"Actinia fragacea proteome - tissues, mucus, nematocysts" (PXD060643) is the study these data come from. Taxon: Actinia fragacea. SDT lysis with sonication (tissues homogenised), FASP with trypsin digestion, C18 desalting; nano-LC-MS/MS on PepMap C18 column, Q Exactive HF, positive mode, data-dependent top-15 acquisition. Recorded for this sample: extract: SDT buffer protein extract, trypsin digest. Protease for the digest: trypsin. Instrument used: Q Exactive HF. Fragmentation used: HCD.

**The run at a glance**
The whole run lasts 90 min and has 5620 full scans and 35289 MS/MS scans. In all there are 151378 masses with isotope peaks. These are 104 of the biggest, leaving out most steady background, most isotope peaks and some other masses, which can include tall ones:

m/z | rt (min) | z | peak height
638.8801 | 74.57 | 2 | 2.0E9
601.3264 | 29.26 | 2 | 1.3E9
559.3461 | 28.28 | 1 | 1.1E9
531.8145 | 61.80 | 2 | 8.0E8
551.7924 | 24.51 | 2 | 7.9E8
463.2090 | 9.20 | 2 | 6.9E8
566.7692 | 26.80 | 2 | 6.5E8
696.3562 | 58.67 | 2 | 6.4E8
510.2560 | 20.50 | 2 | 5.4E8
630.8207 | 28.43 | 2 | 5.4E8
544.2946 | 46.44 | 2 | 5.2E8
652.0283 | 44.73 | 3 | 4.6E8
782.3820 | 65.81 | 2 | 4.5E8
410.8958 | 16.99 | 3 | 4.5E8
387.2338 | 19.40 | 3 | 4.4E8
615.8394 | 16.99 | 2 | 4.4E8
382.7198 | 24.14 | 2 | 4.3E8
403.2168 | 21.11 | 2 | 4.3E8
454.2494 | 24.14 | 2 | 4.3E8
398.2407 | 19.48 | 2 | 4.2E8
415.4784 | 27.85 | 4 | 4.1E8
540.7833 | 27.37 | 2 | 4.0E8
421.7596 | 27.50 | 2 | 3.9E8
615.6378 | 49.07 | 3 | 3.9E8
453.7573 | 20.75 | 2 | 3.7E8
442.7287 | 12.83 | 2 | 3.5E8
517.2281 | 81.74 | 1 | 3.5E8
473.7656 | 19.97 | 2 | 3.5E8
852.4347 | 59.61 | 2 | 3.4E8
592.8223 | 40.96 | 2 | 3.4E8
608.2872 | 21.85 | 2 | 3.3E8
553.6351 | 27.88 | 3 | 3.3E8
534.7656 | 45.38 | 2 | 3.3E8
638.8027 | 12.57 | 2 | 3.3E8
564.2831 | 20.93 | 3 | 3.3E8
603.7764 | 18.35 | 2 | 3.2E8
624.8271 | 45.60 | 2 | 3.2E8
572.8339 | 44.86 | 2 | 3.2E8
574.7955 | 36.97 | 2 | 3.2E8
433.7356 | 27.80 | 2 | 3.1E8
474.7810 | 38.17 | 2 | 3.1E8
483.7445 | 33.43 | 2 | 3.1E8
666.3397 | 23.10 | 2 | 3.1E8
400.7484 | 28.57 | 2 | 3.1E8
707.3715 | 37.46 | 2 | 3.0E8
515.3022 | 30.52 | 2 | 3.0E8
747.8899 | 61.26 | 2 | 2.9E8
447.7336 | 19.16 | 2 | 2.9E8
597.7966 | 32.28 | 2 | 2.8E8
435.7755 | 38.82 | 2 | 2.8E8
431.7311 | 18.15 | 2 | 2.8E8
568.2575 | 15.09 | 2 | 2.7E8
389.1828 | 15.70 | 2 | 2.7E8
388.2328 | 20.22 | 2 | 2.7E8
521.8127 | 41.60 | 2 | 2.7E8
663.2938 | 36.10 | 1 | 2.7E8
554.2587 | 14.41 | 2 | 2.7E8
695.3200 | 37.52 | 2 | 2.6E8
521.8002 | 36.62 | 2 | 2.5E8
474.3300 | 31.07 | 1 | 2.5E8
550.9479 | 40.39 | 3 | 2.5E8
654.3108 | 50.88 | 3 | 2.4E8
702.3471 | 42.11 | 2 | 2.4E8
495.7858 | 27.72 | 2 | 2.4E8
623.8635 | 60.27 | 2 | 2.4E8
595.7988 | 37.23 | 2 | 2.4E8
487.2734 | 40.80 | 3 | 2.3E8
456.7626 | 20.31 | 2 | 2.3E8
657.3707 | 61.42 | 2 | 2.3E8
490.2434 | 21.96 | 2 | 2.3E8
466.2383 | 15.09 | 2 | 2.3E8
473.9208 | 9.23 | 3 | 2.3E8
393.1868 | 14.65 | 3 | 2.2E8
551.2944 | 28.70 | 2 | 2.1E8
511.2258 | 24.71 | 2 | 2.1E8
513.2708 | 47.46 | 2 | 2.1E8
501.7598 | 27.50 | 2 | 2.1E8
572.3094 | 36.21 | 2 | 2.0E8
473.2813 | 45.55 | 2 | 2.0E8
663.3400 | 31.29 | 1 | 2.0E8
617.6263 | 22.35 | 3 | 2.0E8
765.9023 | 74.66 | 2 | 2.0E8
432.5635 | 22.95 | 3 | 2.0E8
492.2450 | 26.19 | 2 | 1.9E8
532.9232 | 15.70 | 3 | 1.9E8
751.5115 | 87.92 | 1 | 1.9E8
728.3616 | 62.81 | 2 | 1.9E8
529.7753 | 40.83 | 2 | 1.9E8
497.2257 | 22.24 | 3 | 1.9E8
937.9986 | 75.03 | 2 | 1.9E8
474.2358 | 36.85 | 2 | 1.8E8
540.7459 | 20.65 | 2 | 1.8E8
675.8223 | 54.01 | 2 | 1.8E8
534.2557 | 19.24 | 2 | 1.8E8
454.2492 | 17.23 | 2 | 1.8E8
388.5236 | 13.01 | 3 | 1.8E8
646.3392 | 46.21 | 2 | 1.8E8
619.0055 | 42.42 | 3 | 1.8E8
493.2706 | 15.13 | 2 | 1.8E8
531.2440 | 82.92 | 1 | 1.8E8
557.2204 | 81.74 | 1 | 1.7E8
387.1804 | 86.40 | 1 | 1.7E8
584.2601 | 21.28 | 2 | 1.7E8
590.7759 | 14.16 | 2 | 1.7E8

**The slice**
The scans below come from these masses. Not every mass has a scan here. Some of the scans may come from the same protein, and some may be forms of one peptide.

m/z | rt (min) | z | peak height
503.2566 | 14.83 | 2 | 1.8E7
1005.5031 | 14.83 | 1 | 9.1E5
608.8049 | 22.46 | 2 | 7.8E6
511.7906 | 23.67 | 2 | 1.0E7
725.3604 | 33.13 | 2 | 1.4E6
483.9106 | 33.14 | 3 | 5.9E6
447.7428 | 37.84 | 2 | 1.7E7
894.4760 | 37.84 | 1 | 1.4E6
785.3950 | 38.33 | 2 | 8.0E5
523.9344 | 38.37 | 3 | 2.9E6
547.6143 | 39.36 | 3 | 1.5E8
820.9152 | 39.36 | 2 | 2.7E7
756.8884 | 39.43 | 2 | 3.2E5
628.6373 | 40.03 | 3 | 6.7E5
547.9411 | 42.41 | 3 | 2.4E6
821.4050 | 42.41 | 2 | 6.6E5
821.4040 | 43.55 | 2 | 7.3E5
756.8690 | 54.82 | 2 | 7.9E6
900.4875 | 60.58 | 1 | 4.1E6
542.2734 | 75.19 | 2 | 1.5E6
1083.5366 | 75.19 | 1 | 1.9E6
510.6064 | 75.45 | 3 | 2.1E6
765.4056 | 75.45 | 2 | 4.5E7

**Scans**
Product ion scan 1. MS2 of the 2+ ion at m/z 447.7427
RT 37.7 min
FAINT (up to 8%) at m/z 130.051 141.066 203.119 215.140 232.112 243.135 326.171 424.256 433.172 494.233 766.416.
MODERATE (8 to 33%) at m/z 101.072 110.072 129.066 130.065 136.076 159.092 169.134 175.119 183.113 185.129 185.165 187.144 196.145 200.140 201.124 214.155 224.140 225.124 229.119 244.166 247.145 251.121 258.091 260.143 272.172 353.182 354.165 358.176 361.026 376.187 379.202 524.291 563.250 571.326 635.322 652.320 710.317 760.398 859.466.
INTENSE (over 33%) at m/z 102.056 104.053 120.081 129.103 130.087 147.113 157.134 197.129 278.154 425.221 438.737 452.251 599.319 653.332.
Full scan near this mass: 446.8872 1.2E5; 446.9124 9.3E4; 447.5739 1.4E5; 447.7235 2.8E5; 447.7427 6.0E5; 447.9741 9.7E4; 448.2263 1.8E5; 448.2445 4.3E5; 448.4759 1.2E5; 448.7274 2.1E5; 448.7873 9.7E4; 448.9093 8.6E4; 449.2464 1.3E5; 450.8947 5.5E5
What it could be:
1. QLEVFMK (confidence 99%)
Source protein: Betaine--homocysteine S-methyltransferase 1-like (LOC116294619, A0A6P8HSE7, Actinia tenebrosa)
Explained peaks:
  147.113 y1
  278.154 y2
  425.221 y3
  524.291 y4
  653.332 y5
  766.416 y6
  129.103 y1-H2O
  130.087 y1-NH3
  260.143 y2-H2O
  635.322 y5-H2O
  224.140 b2-H2O
  225.124 b2-NH3
  353.182 b3-H2O
  354.165 b3-NH3
  452.251 b4-H2O
  599.319 b5-H2O
  101.072 a1
  214.155 a2
  438.737 precursor-H2O^2+
  201.124 int EV-CO
  215.140 int LE-CO
  229.119 int EV
  243.135 int LE
  247.145 int VF
  358.176 int EVF-H2O
  376.187 int EVF
  102.056 immonium E
  104.053 immonium M
  120.081 immonium F

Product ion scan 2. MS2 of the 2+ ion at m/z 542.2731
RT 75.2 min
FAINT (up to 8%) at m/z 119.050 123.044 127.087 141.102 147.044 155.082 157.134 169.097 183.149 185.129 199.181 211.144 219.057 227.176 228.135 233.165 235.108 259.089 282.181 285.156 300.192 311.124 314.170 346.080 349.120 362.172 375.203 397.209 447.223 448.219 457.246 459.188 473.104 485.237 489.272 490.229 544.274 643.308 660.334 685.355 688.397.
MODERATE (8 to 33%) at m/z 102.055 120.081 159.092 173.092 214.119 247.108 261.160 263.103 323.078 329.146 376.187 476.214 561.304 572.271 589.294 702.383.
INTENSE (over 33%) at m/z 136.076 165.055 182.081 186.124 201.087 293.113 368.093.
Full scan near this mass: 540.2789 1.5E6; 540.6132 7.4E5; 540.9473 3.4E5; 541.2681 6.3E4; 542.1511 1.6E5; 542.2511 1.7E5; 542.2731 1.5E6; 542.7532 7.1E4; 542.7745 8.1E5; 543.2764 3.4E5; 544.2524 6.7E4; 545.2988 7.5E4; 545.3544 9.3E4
What it could be:
1. NVDFLIAEY (confidence 99%)
Source protein: Betaine--homocysteine S-methyltransferase 1-like (LOC116294619, A0A6P8HSE7, Actinia tenebrosa)
Explained peaks:
  182.081 y1
  311.124 y2
  214.119 b2
  329.146 b3
  476.214 b4
  589.294 b5
  702.383 b6
  293.113 y2-H2O
  459.188 b4-NH3
  572.271 b5-NH3
  685.355 b6-NH3
  186.124 a2
  448.219 a4
  561.304 a5
  157.134 int IA-CO
  173.092 int AE-CO
  185.129 int IA
  199.181 int LI-CO
  201.087 int AE
  227.176 int LI
  233.165 int FL-CO
  235.108 int DF-CO
  261.160 int FL
  263.103 int DF
  314.170 int IAE
  362.172 int VDF
  376.187 int DFL
  489.272 int DFLI
  102.055 immonium E
  120.081 immonium F
  136.076 immonium Y

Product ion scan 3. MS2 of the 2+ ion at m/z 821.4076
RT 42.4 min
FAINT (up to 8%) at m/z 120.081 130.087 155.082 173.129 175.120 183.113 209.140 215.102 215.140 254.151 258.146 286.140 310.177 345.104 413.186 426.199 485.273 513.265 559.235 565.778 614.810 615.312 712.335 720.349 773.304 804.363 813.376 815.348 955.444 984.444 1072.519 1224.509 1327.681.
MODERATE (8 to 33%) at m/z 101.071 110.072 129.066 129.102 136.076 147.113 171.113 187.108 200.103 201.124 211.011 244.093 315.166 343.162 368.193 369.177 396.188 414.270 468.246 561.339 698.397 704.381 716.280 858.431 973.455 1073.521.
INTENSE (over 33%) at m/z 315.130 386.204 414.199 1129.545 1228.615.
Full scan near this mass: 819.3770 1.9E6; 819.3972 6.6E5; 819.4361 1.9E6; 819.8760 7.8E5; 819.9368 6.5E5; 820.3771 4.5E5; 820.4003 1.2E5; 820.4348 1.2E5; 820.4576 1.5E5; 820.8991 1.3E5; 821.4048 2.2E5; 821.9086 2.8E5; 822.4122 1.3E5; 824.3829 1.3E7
What it could be:
1. AGADVVGVN(deam)C(cam)HFGPIK (confidence 99%)
Source protein: Betaine--homocysteine S-methyltransferase 1-like (LOC116294619, A0A6P8HSE7, Actinia tenebrosa)
Explained peaks:
  147.113 y1
  414.270 y4
  561.339 y5
  698.397 y6
  858.431 y7
  973.455 y8
  1072.519 y9
  1129.545 y10
  1228.615 y11
  614.810 y11^2+
  1327.681 y12
  129.066 b2
  200.103 b3
  315.130 b4
  414.199 b5
  513.265 b6
  129.102 y1-H2O
  130.087 y1-NH3
  396.188 b5-H2O
  101.071 a2
  386.204 a5
  485.273 a6
  155.082 int GP
  187.108 int DV-CO
  215.102 int DV
  244.093 int GAD
  286.140 int ADV
  343.162 int GADV
  110.072 immonium H
  120.081 immonium F
  615.312 y11^2+ M+1
  1073.521 y9 M+1

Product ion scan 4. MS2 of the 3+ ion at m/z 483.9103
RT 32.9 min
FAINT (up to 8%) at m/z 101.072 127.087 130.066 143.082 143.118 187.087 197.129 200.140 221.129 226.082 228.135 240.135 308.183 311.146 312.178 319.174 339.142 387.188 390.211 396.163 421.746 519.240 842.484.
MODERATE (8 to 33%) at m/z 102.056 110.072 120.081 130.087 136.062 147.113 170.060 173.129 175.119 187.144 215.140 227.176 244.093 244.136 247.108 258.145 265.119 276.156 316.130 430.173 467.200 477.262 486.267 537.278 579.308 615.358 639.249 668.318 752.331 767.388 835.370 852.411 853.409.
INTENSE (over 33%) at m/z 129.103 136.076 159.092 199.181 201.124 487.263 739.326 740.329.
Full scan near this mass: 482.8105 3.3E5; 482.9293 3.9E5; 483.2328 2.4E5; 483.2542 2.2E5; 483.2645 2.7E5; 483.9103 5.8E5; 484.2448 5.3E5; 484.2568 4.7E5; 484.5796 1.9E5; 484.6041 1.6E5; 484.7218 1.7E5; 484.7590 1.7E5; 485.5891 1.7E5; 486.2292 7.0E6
What it could be:
1. EYWENLKPASGR (confidence 99%)
Source protein: Betaine--homocysteine S-methyltransferase 1-like (LOC116294619, A0A6P8HSE7, Actinia tenebrosa)
Explained peaks:
  175.119 y1
  319.174 y3
  390.211 y4
  487.263 y5
  244.136 y5^2+
  615.358 y6
  308.183 y6^2+
  842.484 y8
  421.746 y8^2+
  486.267 y9^2+
  579.308 y10^2+
  835.370 b6
  477.262 y9-H2O^2+
  102.056 a1
  265.119 a2
  430.173 int WEN
  136.076 immonium Y
  159.092 immonium W

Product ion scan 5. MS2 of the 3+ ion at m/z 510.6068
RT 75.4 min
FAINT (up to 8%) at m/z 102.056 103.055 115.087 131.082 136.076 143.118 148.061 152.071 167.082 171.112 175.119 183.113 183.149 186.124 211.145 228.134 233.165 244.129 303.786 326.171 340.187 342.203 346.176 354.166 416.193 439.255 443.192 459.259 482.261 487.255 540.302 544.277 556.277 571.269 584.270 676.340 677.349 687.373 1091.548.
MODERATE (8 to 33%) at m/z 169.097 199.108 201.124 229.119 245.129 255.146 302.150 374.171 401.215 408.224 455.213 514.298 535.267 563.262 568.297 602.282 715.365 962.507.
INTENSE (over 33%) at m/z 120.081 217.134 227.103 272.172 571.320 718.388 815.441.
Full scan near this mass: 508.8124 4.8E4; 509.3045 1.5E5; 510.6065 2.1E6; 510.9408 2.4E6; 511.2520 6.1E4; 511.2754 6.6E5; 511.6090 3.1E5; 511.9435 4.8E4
What it could be:
1. IDLPEFPFGLEPR (confidence 99%)
Source protein: Betaine--homocysteine S-methyltransferase 1-like (LOC116294619, A0A6P8HSE7, Actinia tenebrosa)
Explained peaks:
  175.119 y1
  272.172 y2
  401.215 y3
  514.298 y4
  571.320 y5
  718.388 y6
  815.441 y7
  408.224 y7^2+
  962.507 y8
  1091.548 y9
  229.119 b2
  342.203 b3
  439.255 b4
  568.297 b5
  715.365 b6
  255.146 y2-NH3
  201.124 a2
  540.302 a5
  687.373 a6
  143.118 int GL-CO
  171.112 int GL
  183.149 int LP-CO
  199.108 int PE-CO
  211.145 int LP
  217.134 int FP-CO
  227.103 int PE
  245.129 int FP
  302.150 int PFG
  326.171 int DLP
  340.187 int LPE
  374.171 int PEF
  455.213 int DLPE
  487.255 int LPEF
  544.277 int PFGLE
  102.056 immonium E
  120.081 immonium F

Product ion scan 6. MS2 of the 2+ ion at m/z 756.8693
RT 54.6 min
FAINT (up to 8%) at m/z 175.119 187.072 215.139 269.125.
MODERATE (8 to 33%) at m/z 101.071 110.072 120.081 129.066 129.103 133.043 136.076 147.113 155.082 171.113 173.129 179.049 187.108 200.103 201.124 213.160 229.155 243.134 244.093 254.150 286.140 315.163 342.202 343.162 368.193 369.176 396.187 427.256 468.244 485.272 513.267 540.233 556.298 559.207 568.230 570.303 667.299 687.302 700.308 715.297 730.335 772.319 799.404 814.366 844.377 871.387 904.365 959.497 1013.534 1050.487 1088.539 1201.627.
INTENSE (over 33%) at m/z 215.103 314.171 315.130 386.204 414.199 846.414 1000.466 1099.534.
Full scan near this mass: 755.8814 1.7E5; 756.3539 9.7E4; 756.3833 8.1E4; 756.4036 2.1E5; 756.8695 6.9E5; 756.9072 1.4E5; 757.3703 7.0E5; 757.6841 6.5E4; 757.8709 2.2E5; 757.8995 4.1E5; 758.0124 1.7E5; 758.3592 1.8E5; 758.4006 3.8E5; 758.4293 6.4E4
Against scan 3, the neutral mass is about 129.08 Da lighter. The peaks in common include that scan's b2, b3, b4, b5 and b6. Moved by the same mass: that scan's y8 to 844.377 (y7 here), y10 to 1000.466 (y9 here), y11 to 1099.534 (y10 here).
What it could be:
1. AGADVVGVNC(cam)HFGPI (confidence 99%)
Source protein: Betaine--homocysteine S-methyltransferase 1-like (LOC116294619, A0A6P8HSE7, Actinia tenebrosa)
Explained peaks:
  229.155 y2
  570.303 y5
  730.335 y6
  844.377 y7
  1000.466 y9
  1099.534 y10
  129.066 b2
  200.103 b3
  315.130 b4
  414.199 b5
  513.267 b6
  396.187 b5-H2O
  101.071 a2
  386.204 a5
  485.272 a6
  244.093 int GAD
  286.140 int ADV
  314.171 int DVV
  343.162 int GADV
  559.207 int NC(cam)HF
  110.072 immonium H
  120.081 immonium F
  133.043 immonium C(cam)

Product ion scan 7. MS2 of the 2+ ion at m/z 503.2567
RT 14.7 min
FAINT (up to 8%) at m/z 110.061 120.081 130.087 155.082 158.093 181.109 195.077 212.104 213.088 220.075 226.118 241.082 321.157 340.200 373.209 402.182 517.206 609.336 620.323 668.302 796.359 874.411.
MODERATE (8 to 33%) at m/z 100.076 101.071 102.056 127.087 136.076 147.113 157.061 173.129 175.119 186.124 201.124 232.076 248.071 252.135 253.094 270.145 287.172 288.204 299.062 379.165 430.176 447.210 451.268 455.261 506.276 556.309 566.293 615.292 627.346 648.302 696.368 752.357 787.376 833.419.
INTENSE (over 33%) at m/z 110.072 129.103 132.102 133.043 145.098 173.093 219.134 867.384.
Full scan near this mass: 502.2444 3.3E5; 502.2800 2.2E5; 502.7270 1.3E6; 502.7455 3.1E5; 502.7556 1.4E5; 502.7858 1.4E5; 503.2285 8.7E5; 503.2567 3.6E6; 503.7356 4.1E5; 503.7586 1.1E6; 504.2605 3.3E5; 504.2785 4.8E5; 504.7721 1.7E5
What it could be:
1. ATGKPTAC(cam)SL (confidence 99%)
Source protein: Betaine--homocysteine S-methyltransferase 1-like (LOC116294619, A0A6P8HSE7, Actinia tenebrosa)
Explained peaks:
  132.102 y1
  219.134 y2
  379.165 y3
  648.302 y6
  833.419 y8
  173.093 b2
  455.261 b5
  556.309 b6
  627.346 b7
  787.376 b8
  874.411 b9
  201.124 y2-H2O
  155.082 b2-H2O
  212.104 b3-H2O
  340.200 b4-H2O
  270.145 b6-NH3^2+
  609.336 b7-H2O
  145.098 a2
  287.172 int TGK
  430.176 int PTAC(cam)
  517.206 int PTAC(cam)S
  133.043 immonium C(cam)

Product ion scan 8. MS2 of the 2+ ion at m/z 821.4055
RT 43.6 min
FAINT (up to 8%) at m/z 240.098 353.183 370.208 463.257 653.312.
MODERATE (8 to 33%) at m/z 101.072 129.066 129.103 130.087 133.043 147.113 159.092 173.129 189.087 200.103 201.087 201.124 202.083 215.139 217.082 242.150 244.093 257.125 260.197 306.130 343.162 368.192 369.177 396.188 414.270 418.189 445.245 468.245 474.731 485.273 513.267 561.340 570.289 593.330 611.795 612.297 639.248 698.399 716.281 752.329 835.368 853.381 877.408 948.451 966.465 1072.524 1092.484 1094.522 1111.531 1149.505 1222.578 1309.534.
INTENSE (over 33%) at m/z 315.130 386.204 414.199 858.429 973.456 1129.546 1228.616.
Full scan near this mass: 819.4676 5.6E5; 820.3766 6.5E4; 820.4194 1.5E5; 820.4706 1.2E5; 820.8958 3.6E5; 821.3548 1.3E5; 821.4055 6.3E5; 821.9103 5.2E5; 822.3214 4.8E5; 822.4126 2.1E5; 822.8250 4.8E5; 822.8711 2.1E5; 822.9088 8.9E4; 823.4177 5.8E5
Same precursor as scan 3. The peaks in common include scan 3's y4, y5, y6, y7, y8, y9, y10 and y11.
What it could be:
1. AGADVVGVN(deam)C(cam)HFGPIK (confidence 99%)
Source protein: Betaine--homocysteine S-methyltransferase 1-like (LOC116294619, A0A6P8HSE7, Actinia tenebrosa)
Explained peaks:
  147.113 y1
  260.197 y2
  414.270 y4
  561.340 y5
  698.399 y6
  858.429 y7
  973.456 y8
  1072.524 y9
  1129.546 y10
  1228.616 y11
  129.066 b2
  200.103 b3
  315.130 b4
  414.199 b5
  513.267 b6
  570.289 b7
  129.103 y1-H2O
  130.087 y1-NH3
  396.188 b5-H2O
  101.072 a2
  386.204 a5
  485.273 a6
  244.093 int GAD
  343.162 int GADV
  133.043 immonium C(cam)

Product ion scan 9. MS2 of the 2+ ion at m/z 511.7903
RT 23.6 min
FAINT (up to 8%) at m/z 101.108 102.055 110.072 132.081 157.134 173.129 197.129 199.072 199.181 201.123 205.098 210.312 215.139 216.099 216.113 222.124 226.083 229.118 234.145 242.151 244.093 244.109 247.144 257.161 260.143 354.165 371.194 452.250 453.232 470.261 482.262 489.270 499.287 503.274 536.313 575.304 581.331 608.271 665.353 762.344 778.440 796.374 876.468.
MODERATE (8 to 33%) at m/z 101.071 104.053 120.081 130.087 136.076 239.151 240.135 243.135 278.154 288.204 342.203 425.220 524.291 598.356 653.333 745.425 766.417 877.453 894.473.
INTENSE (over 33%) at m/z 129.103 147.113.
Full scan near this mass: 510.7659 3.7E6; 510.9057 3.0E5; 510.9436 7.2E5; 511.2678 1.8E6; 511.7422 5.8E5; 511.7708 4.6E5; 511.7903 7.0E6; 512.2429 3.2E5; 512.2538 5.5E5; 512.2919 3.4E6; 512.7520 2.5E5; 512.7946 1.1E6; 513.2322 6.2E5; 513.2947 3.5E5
Against scan 1, this peptide measures about 128.10 Da heavier. Shared peaks include that scan's y1, y2, y3, y4, y5 and y6.
What it could be:
1. KQLEVFMK (confidence 99%)
Source protein: Betaine--homocysteine S-methyltransferase 1-like (LOC116294619, A0A6P8HSE7, Actinia tenebrosa)
Explained peaks:
  147.113 y1
  278.154 y2
  425.220 y3
  524.291 y4
  653.333 y5
  766.417 y6
  894.473 y7
  257.161 b2
  499.287 b4
  598.356 b5
  745.425 b6
  876.468 b7
  129.103 y1-H2O
  130.087 y1-NH3
  260.143 y2-H2O
  877.453 y7-NH3
  239.151 b2-H2O
  240.135 b2-NH3
  482.262 b4-NH3
  581.331 b5-NH3
  101.108 a1
  503.274 precursor-NH3^2+
  201.123 int EV-CO
  215.139 int LE-CO
  229.118 int EV
  242.151 int QL
  243.135 int LE
  247.144 int VF
  342.203 int LEV
  371.194 int QLE
  470.261 int QLEV
  489.270 int LEVF
  101.071 immonium Q
  102.055 immonium E
  104.053 immonium M
  120.081 immonium F

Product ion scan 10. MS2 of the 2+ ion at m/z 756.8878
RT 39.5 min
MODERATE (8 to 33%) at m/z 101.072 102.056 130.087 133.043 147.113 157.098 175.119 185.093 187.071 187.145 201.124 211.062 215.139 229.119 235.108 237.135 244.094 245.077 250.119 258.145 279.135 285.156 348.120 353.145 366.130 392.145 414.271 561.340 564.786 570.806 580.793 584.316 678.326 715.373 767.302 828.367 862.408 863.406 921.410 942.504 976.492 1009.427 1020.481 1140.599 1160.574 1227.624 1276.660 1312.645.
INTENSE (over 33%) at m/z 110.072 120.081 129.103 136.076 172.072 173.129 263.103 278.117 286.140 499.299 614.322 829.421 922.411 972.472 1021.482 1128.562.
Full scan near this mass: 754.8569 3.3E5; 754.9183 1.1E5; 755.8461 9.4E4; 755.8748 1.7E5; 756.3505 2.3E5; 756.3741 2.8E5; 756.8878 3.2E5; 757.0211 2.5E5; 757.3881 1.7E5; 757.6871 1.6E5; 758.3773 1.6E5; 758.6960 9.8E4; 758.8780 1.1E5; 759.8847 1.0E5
Compared with scan 8, this peptide measures about 129.04 Da lighter. Recurring here: scan 8's y1, y4 and y5.
What it could be:
1. ADVVGVNC(cam)HFGPIK (confidence 99%)
Source protein: Betaine--homocysteine S-methyltransferase 1-like (LOC116294619, A0A6P8HSE7, Actinia tenebrosa)
Explained peaks:
  147.113 y1
  414.271 y4
  561.340 y5
  972.472 y8
  1128.562 y10
  564.786 y10^2+
  1227.624 y11
  614.322 y11^2+
  187.071 b2
  286.140 b3
  129.103 y1-H2O
  130.087 y1-NH3
  258.145 a3
  110.072 immonium H
  120.081 immonium F
  133.043 immonium C(cam)

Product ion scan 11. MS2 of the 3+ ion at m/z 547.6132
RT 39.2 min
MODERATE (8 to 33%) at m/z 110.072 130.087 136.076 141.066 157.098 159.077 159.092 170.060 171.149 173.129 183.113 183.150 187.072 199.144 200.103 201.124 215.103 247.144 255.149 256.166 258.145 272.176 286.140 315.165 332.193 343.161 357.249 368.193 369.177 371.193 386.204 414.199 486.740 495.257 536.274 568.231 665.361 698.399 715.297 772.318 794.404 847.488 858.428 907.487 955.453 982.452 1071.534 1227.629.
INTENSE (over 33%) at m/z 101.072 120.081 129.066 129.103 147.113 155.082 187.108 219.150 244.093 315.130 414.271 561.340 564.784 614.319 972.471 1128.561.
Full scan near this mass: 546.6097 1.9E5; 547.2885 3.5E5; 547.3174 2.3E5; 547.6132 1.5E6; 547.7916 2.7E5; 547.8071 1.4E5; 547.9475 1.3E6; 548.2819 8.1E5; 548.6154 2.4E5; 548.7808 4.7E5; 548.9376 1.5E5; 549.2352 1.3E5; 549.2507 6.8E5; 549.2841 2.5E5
Against scan 8, this peptide measures about 0.98 Da lighter. The peaks in common include that scan's b3, b4, b5, y1, y4, y5, y6 and y7. Shifted by that mass: scan 8's y8 to 972.471, y9 to 1071.534, y10 to 1128.561, y11 to 1227.629.
What it could be:
1. AGADVVGVNC(cam)HFGPIK (confidence 99%)
Source protein: Betaine--homocysteine S-methyltransferase 1-like (LOC116294619, A0A6P8HSE7, Actinia tenebrosa)
Explained peaks:
  147.113 y1
  357.249 y3
  414.271 y4
  561.340 y5
  698.399 y6
  858.428 y7
  972.471 y8
  486.740 y8^2+
  1071.534 y9
  536.274 y9^2+
  1128.561 y10
  564.784 y10^2+
  1227.629 y11
  614.319 y11^2+
  129.066 b2
  200.103 b3
  315.130 b4
  414.199 b5
  129.103 y1-H2O
  130.087 y1-NH3
  955.453 y8-NH3
  495.257 b6-H2O
  101.072 a2
  386.204 a5
  155.082 int GP
  157.098 int VG
  159.077 int AD-CO
  171.149 int VV-CO
  187.072 int AD
  187.108 int DV-CO
  199.144 int VV
  215.103 int DV
  244.093 int GAD
  256.166 int VVG
  286.140 int ADV
  343.161 int GADV
  371.193 int DVVG
  110.072 immonium H
  120.081 immonium F

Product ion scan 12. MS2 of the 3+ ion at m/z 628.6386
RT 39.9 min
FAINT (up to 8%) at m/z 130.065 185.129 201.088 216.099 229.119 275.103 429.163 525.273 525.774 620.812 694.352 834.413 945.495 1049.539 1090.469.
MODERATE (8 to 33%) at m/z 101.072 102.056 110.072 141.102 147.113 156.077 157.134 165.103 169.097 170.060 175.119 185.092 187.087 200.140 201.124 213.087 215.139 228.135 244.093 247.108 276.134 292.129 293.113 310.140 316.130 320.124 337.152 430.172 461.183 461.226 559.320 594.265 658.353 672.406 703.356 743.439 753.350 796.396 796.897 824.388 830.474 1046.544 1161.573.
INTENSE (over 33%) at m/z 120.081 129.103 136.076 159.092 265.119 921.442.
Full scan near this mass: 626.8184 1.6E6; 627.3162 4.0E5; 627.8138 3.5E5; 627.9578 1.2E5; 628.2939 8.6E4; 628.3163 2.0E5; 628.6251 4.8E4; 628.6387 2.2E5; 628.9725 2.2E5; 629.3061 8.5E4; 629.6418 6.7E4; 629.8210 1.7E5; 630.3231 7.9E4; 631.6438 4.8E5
Against scan 4, the neutral mass is about 434.18 Da heavier. Shifted by that mass, divided by the ion's charge: scan 4's y3 to 753.350 (y7 here), y4 to 824.388 (y8 here), y5 to 921.442 (y9 here), y5^2+ to 461.226 (y9^2+ here), y6 to 1049.539 (y10 here).
What it could be:
1. EYWENLKPASGRPYSS (confidence 90%)
Source protein: Betaine--homocysteine S-methyltransferase 1-like (LOC116294619, A0A6P8HSE7, Actinia tenebrosa)
Explained peaks:
  753.350 y7
  824.388 y8
  921.442 y9
  461.226 y9^2+
  1049.539 y10
  525.273 y10^2+
  703.356 y13^2+
  796.396 y14^2+
  293.113 b2
  694.352 y13-H2O^2+
  275.103 b2-H2O
  461.183 b3-H2O
  102.056 a1
  265.119 a2
  216.099 int ASG
  430.172 int WEN
  136.076 immonium Y
  159.092 immonium W
  525.774 y10^2+ M+1
  796.897 y14^2+ M+1

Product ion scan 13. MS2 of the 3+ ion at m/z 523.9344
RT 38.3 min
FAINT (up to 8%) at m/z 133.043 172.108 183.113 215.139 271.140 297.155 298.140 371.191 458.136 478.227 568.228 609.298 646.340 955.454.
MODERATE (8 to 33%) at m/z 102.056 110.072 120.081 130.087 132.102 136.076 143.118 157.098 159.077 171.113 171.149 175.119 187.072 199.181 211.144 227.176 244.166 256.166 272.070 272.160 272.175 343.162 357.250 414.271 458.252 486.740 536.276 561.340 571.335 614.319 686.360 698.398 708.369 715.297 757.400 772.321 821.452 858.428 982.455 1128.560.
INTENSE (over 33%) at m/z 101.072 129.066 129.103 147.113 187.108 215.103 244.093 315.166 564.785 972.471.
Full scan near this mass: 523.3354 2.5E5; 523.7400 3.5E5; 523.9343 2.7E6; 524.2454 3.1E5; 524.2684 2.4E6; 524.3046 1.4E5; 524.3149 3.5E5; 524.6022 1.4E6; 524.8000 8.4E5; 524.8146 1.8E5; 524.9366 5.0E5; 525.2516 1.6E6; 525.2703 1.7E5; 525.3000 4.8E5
Relative to scan 10, the neutral mass is about 57.02 Da heavier. Shared peaks include scan 10's y1, y4, y5, y8, y10, y10^2+ and y11^2+. Moved by the same mass: scan 10's b2 to 244.093 (b3 here), b3 to 343.162 (b4 here).
What it could be:
1. GADVVGVNC(cam)HFGPIK (confidence 99%)
Source protein: Betaine--homocysteine S-methyltransferase 1-like (LOC116294619, A0A6P8HSE7, Actinia tenebrosa)
Explained peaks:
  147.113 y1
  357.250 y3
  414.271 y4
  561.340 y5
  698.398 y6
  858.428 y7
  972.471 y8
  486.740 y8^2+
  536.276 y9^2+
  1128.560 y10
  564.785 y10^2+
  614.319 y11^2+
  129.066 b2
  244.093 b3
  343.162 b4
  129.103 y1-H2O
  130.087 y1-NH3
  955.454 y8-NH3
  478.227 y8-NH3^2+
  101.072 a2
  315.166 a4
  157.098 int VG
  159.077 int AD-CO
  187.072 int AD
  187.108 int DV-CO
  211.144 int PI
  215.103 int DV
  256.166 int VVG
  271.140 int GVN
  371.191 int DVVG
  110.072 immonium H
  120.081 immonium F
  133.043 immonium C(cam)

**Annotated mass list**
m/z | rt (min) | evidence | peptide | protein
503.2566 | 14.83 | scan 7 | ATGKPTAC(cam)SL | Betaine--homocysteine S-methyltransferase 1-like (A0A6P8HSE7)
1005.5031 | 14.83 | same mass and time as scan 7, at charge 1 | ATGKPTAC(cam)SL | Betaine--homocysteine S-methyltransferase 1-like (A0A6P8HSE7)
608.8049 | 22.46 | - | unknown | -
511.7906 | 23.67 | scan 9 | KQLEVFMK | Betaine--homocysteine S-methyltransferase 1-like (A0A6P8HSE7)
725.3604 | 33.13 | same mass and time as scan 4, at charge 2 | EYWENLKPASGR | Betaine--homocysteine S-methyltransferase 1-like (A0A6P8HSE7)
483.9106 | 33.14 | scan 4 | EYWENLKPASGR | Betaine--homocysteine S-methyltransferase 1-like (A0A6P8HSE7)
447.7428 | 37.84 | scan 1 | QLEVFMK | Betaine--homocysteine S-methyltransferase 1-like (A0A6P8HSE7)
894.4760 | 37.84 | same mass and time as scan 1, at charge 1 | QLEVFMK | Betaine--homocysteine S-methyltransferase 1-like (A0A6P8HSE7)
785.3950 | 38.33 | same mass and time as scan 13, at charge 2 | GADVVGVNC(cam)HFGPIK | Betaine--homocysteine S-methyltransferase 1-like (A0A6P8HSE7)
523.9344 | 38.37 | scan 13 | GADVVGVNC(cam)HFGPIK | Betaine--homocysteine S-methyltransferase 1-like (A0A6P8HSE7)
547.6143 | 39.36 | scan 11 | AGADVVGVNC(cam)HFGPIK | Betaine--homocysteine S-methyltransferase 1-like (A0A6P8HSE7)
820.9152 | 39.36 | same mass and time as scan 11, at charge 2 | AGADVVGVNC(cam)HFGPIK | Betaine--homocysteine S-methyltransferase 1-like (A0A6P8HSE7)
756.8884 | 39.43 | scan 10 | ADVVGVNC(cam)HFGPIK | Betaine--homocysteine S-methyltransferase 1-like (A0A6P8HSE7)
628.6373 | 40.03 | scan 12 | EYWENLKPASGRPYSS | Betaine--homocysteine S-methyltransferase 1-like (A0A6P8HSE7)
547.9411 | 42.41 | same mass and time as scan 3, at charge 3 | AGADVVGVN(deam)C(cam)HFGPIK | Betaine--homocysteine S-methyltransferase 1-like (A0A6P8HSE7)
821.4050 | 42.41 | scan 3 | AGADVVGVN(deam)C(cam)HFGPIK | Betaine--homocysteine S-methyltransferase 1-like (A0A6P8HSE7)
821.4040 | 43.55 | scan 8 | AGADVVGVN(deam)C(cam)HFGPIK | Betaine--homocysteine S-methyltransferase 1-like (A0A6P8HSE7)
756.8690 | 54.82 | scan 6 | AGADVVGVNC(cam)HFGPI | Betaine--homocysteine S-methyltransferase 1-like (A0A6P8HSE7)
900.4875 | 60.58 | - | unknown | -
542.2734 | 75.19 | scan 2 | NVDFLIAEY | Betaine--homocysteine S-methyltransferase 1-like (A0A6P8HSE7)
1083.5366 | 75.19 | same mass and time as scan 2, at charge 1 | NVDFLIAEY | Betaine--homocysteine S-methyltransferase 1-like (A0A6P8HSE7)
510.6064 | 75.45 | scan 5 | IDLPEFPFGLEPR | Betaine--homocysteine S-methyltransferase 1-like (A0A6P8HSE7)
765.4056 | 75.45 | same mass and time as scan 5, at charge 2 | IDLPEFPFGLEPR | Betaine--homocysteine S-methyltransferase 1-like (A0A6P8HSE7)

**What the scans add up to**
- Scans 1, 2, 3, 4, 5, 6, 7, 8, 9, 10, 11, 12 and 13: 11 peptides of Betaine--homocysteine S-methyltransferase 1-like (LOC116294619, A0A6P8HSE7, Actinia tenebrosa). These scans cover residues 137-144, 146-154, 170-179, 202-217, 256-268 and 344-359 of its 404 residues.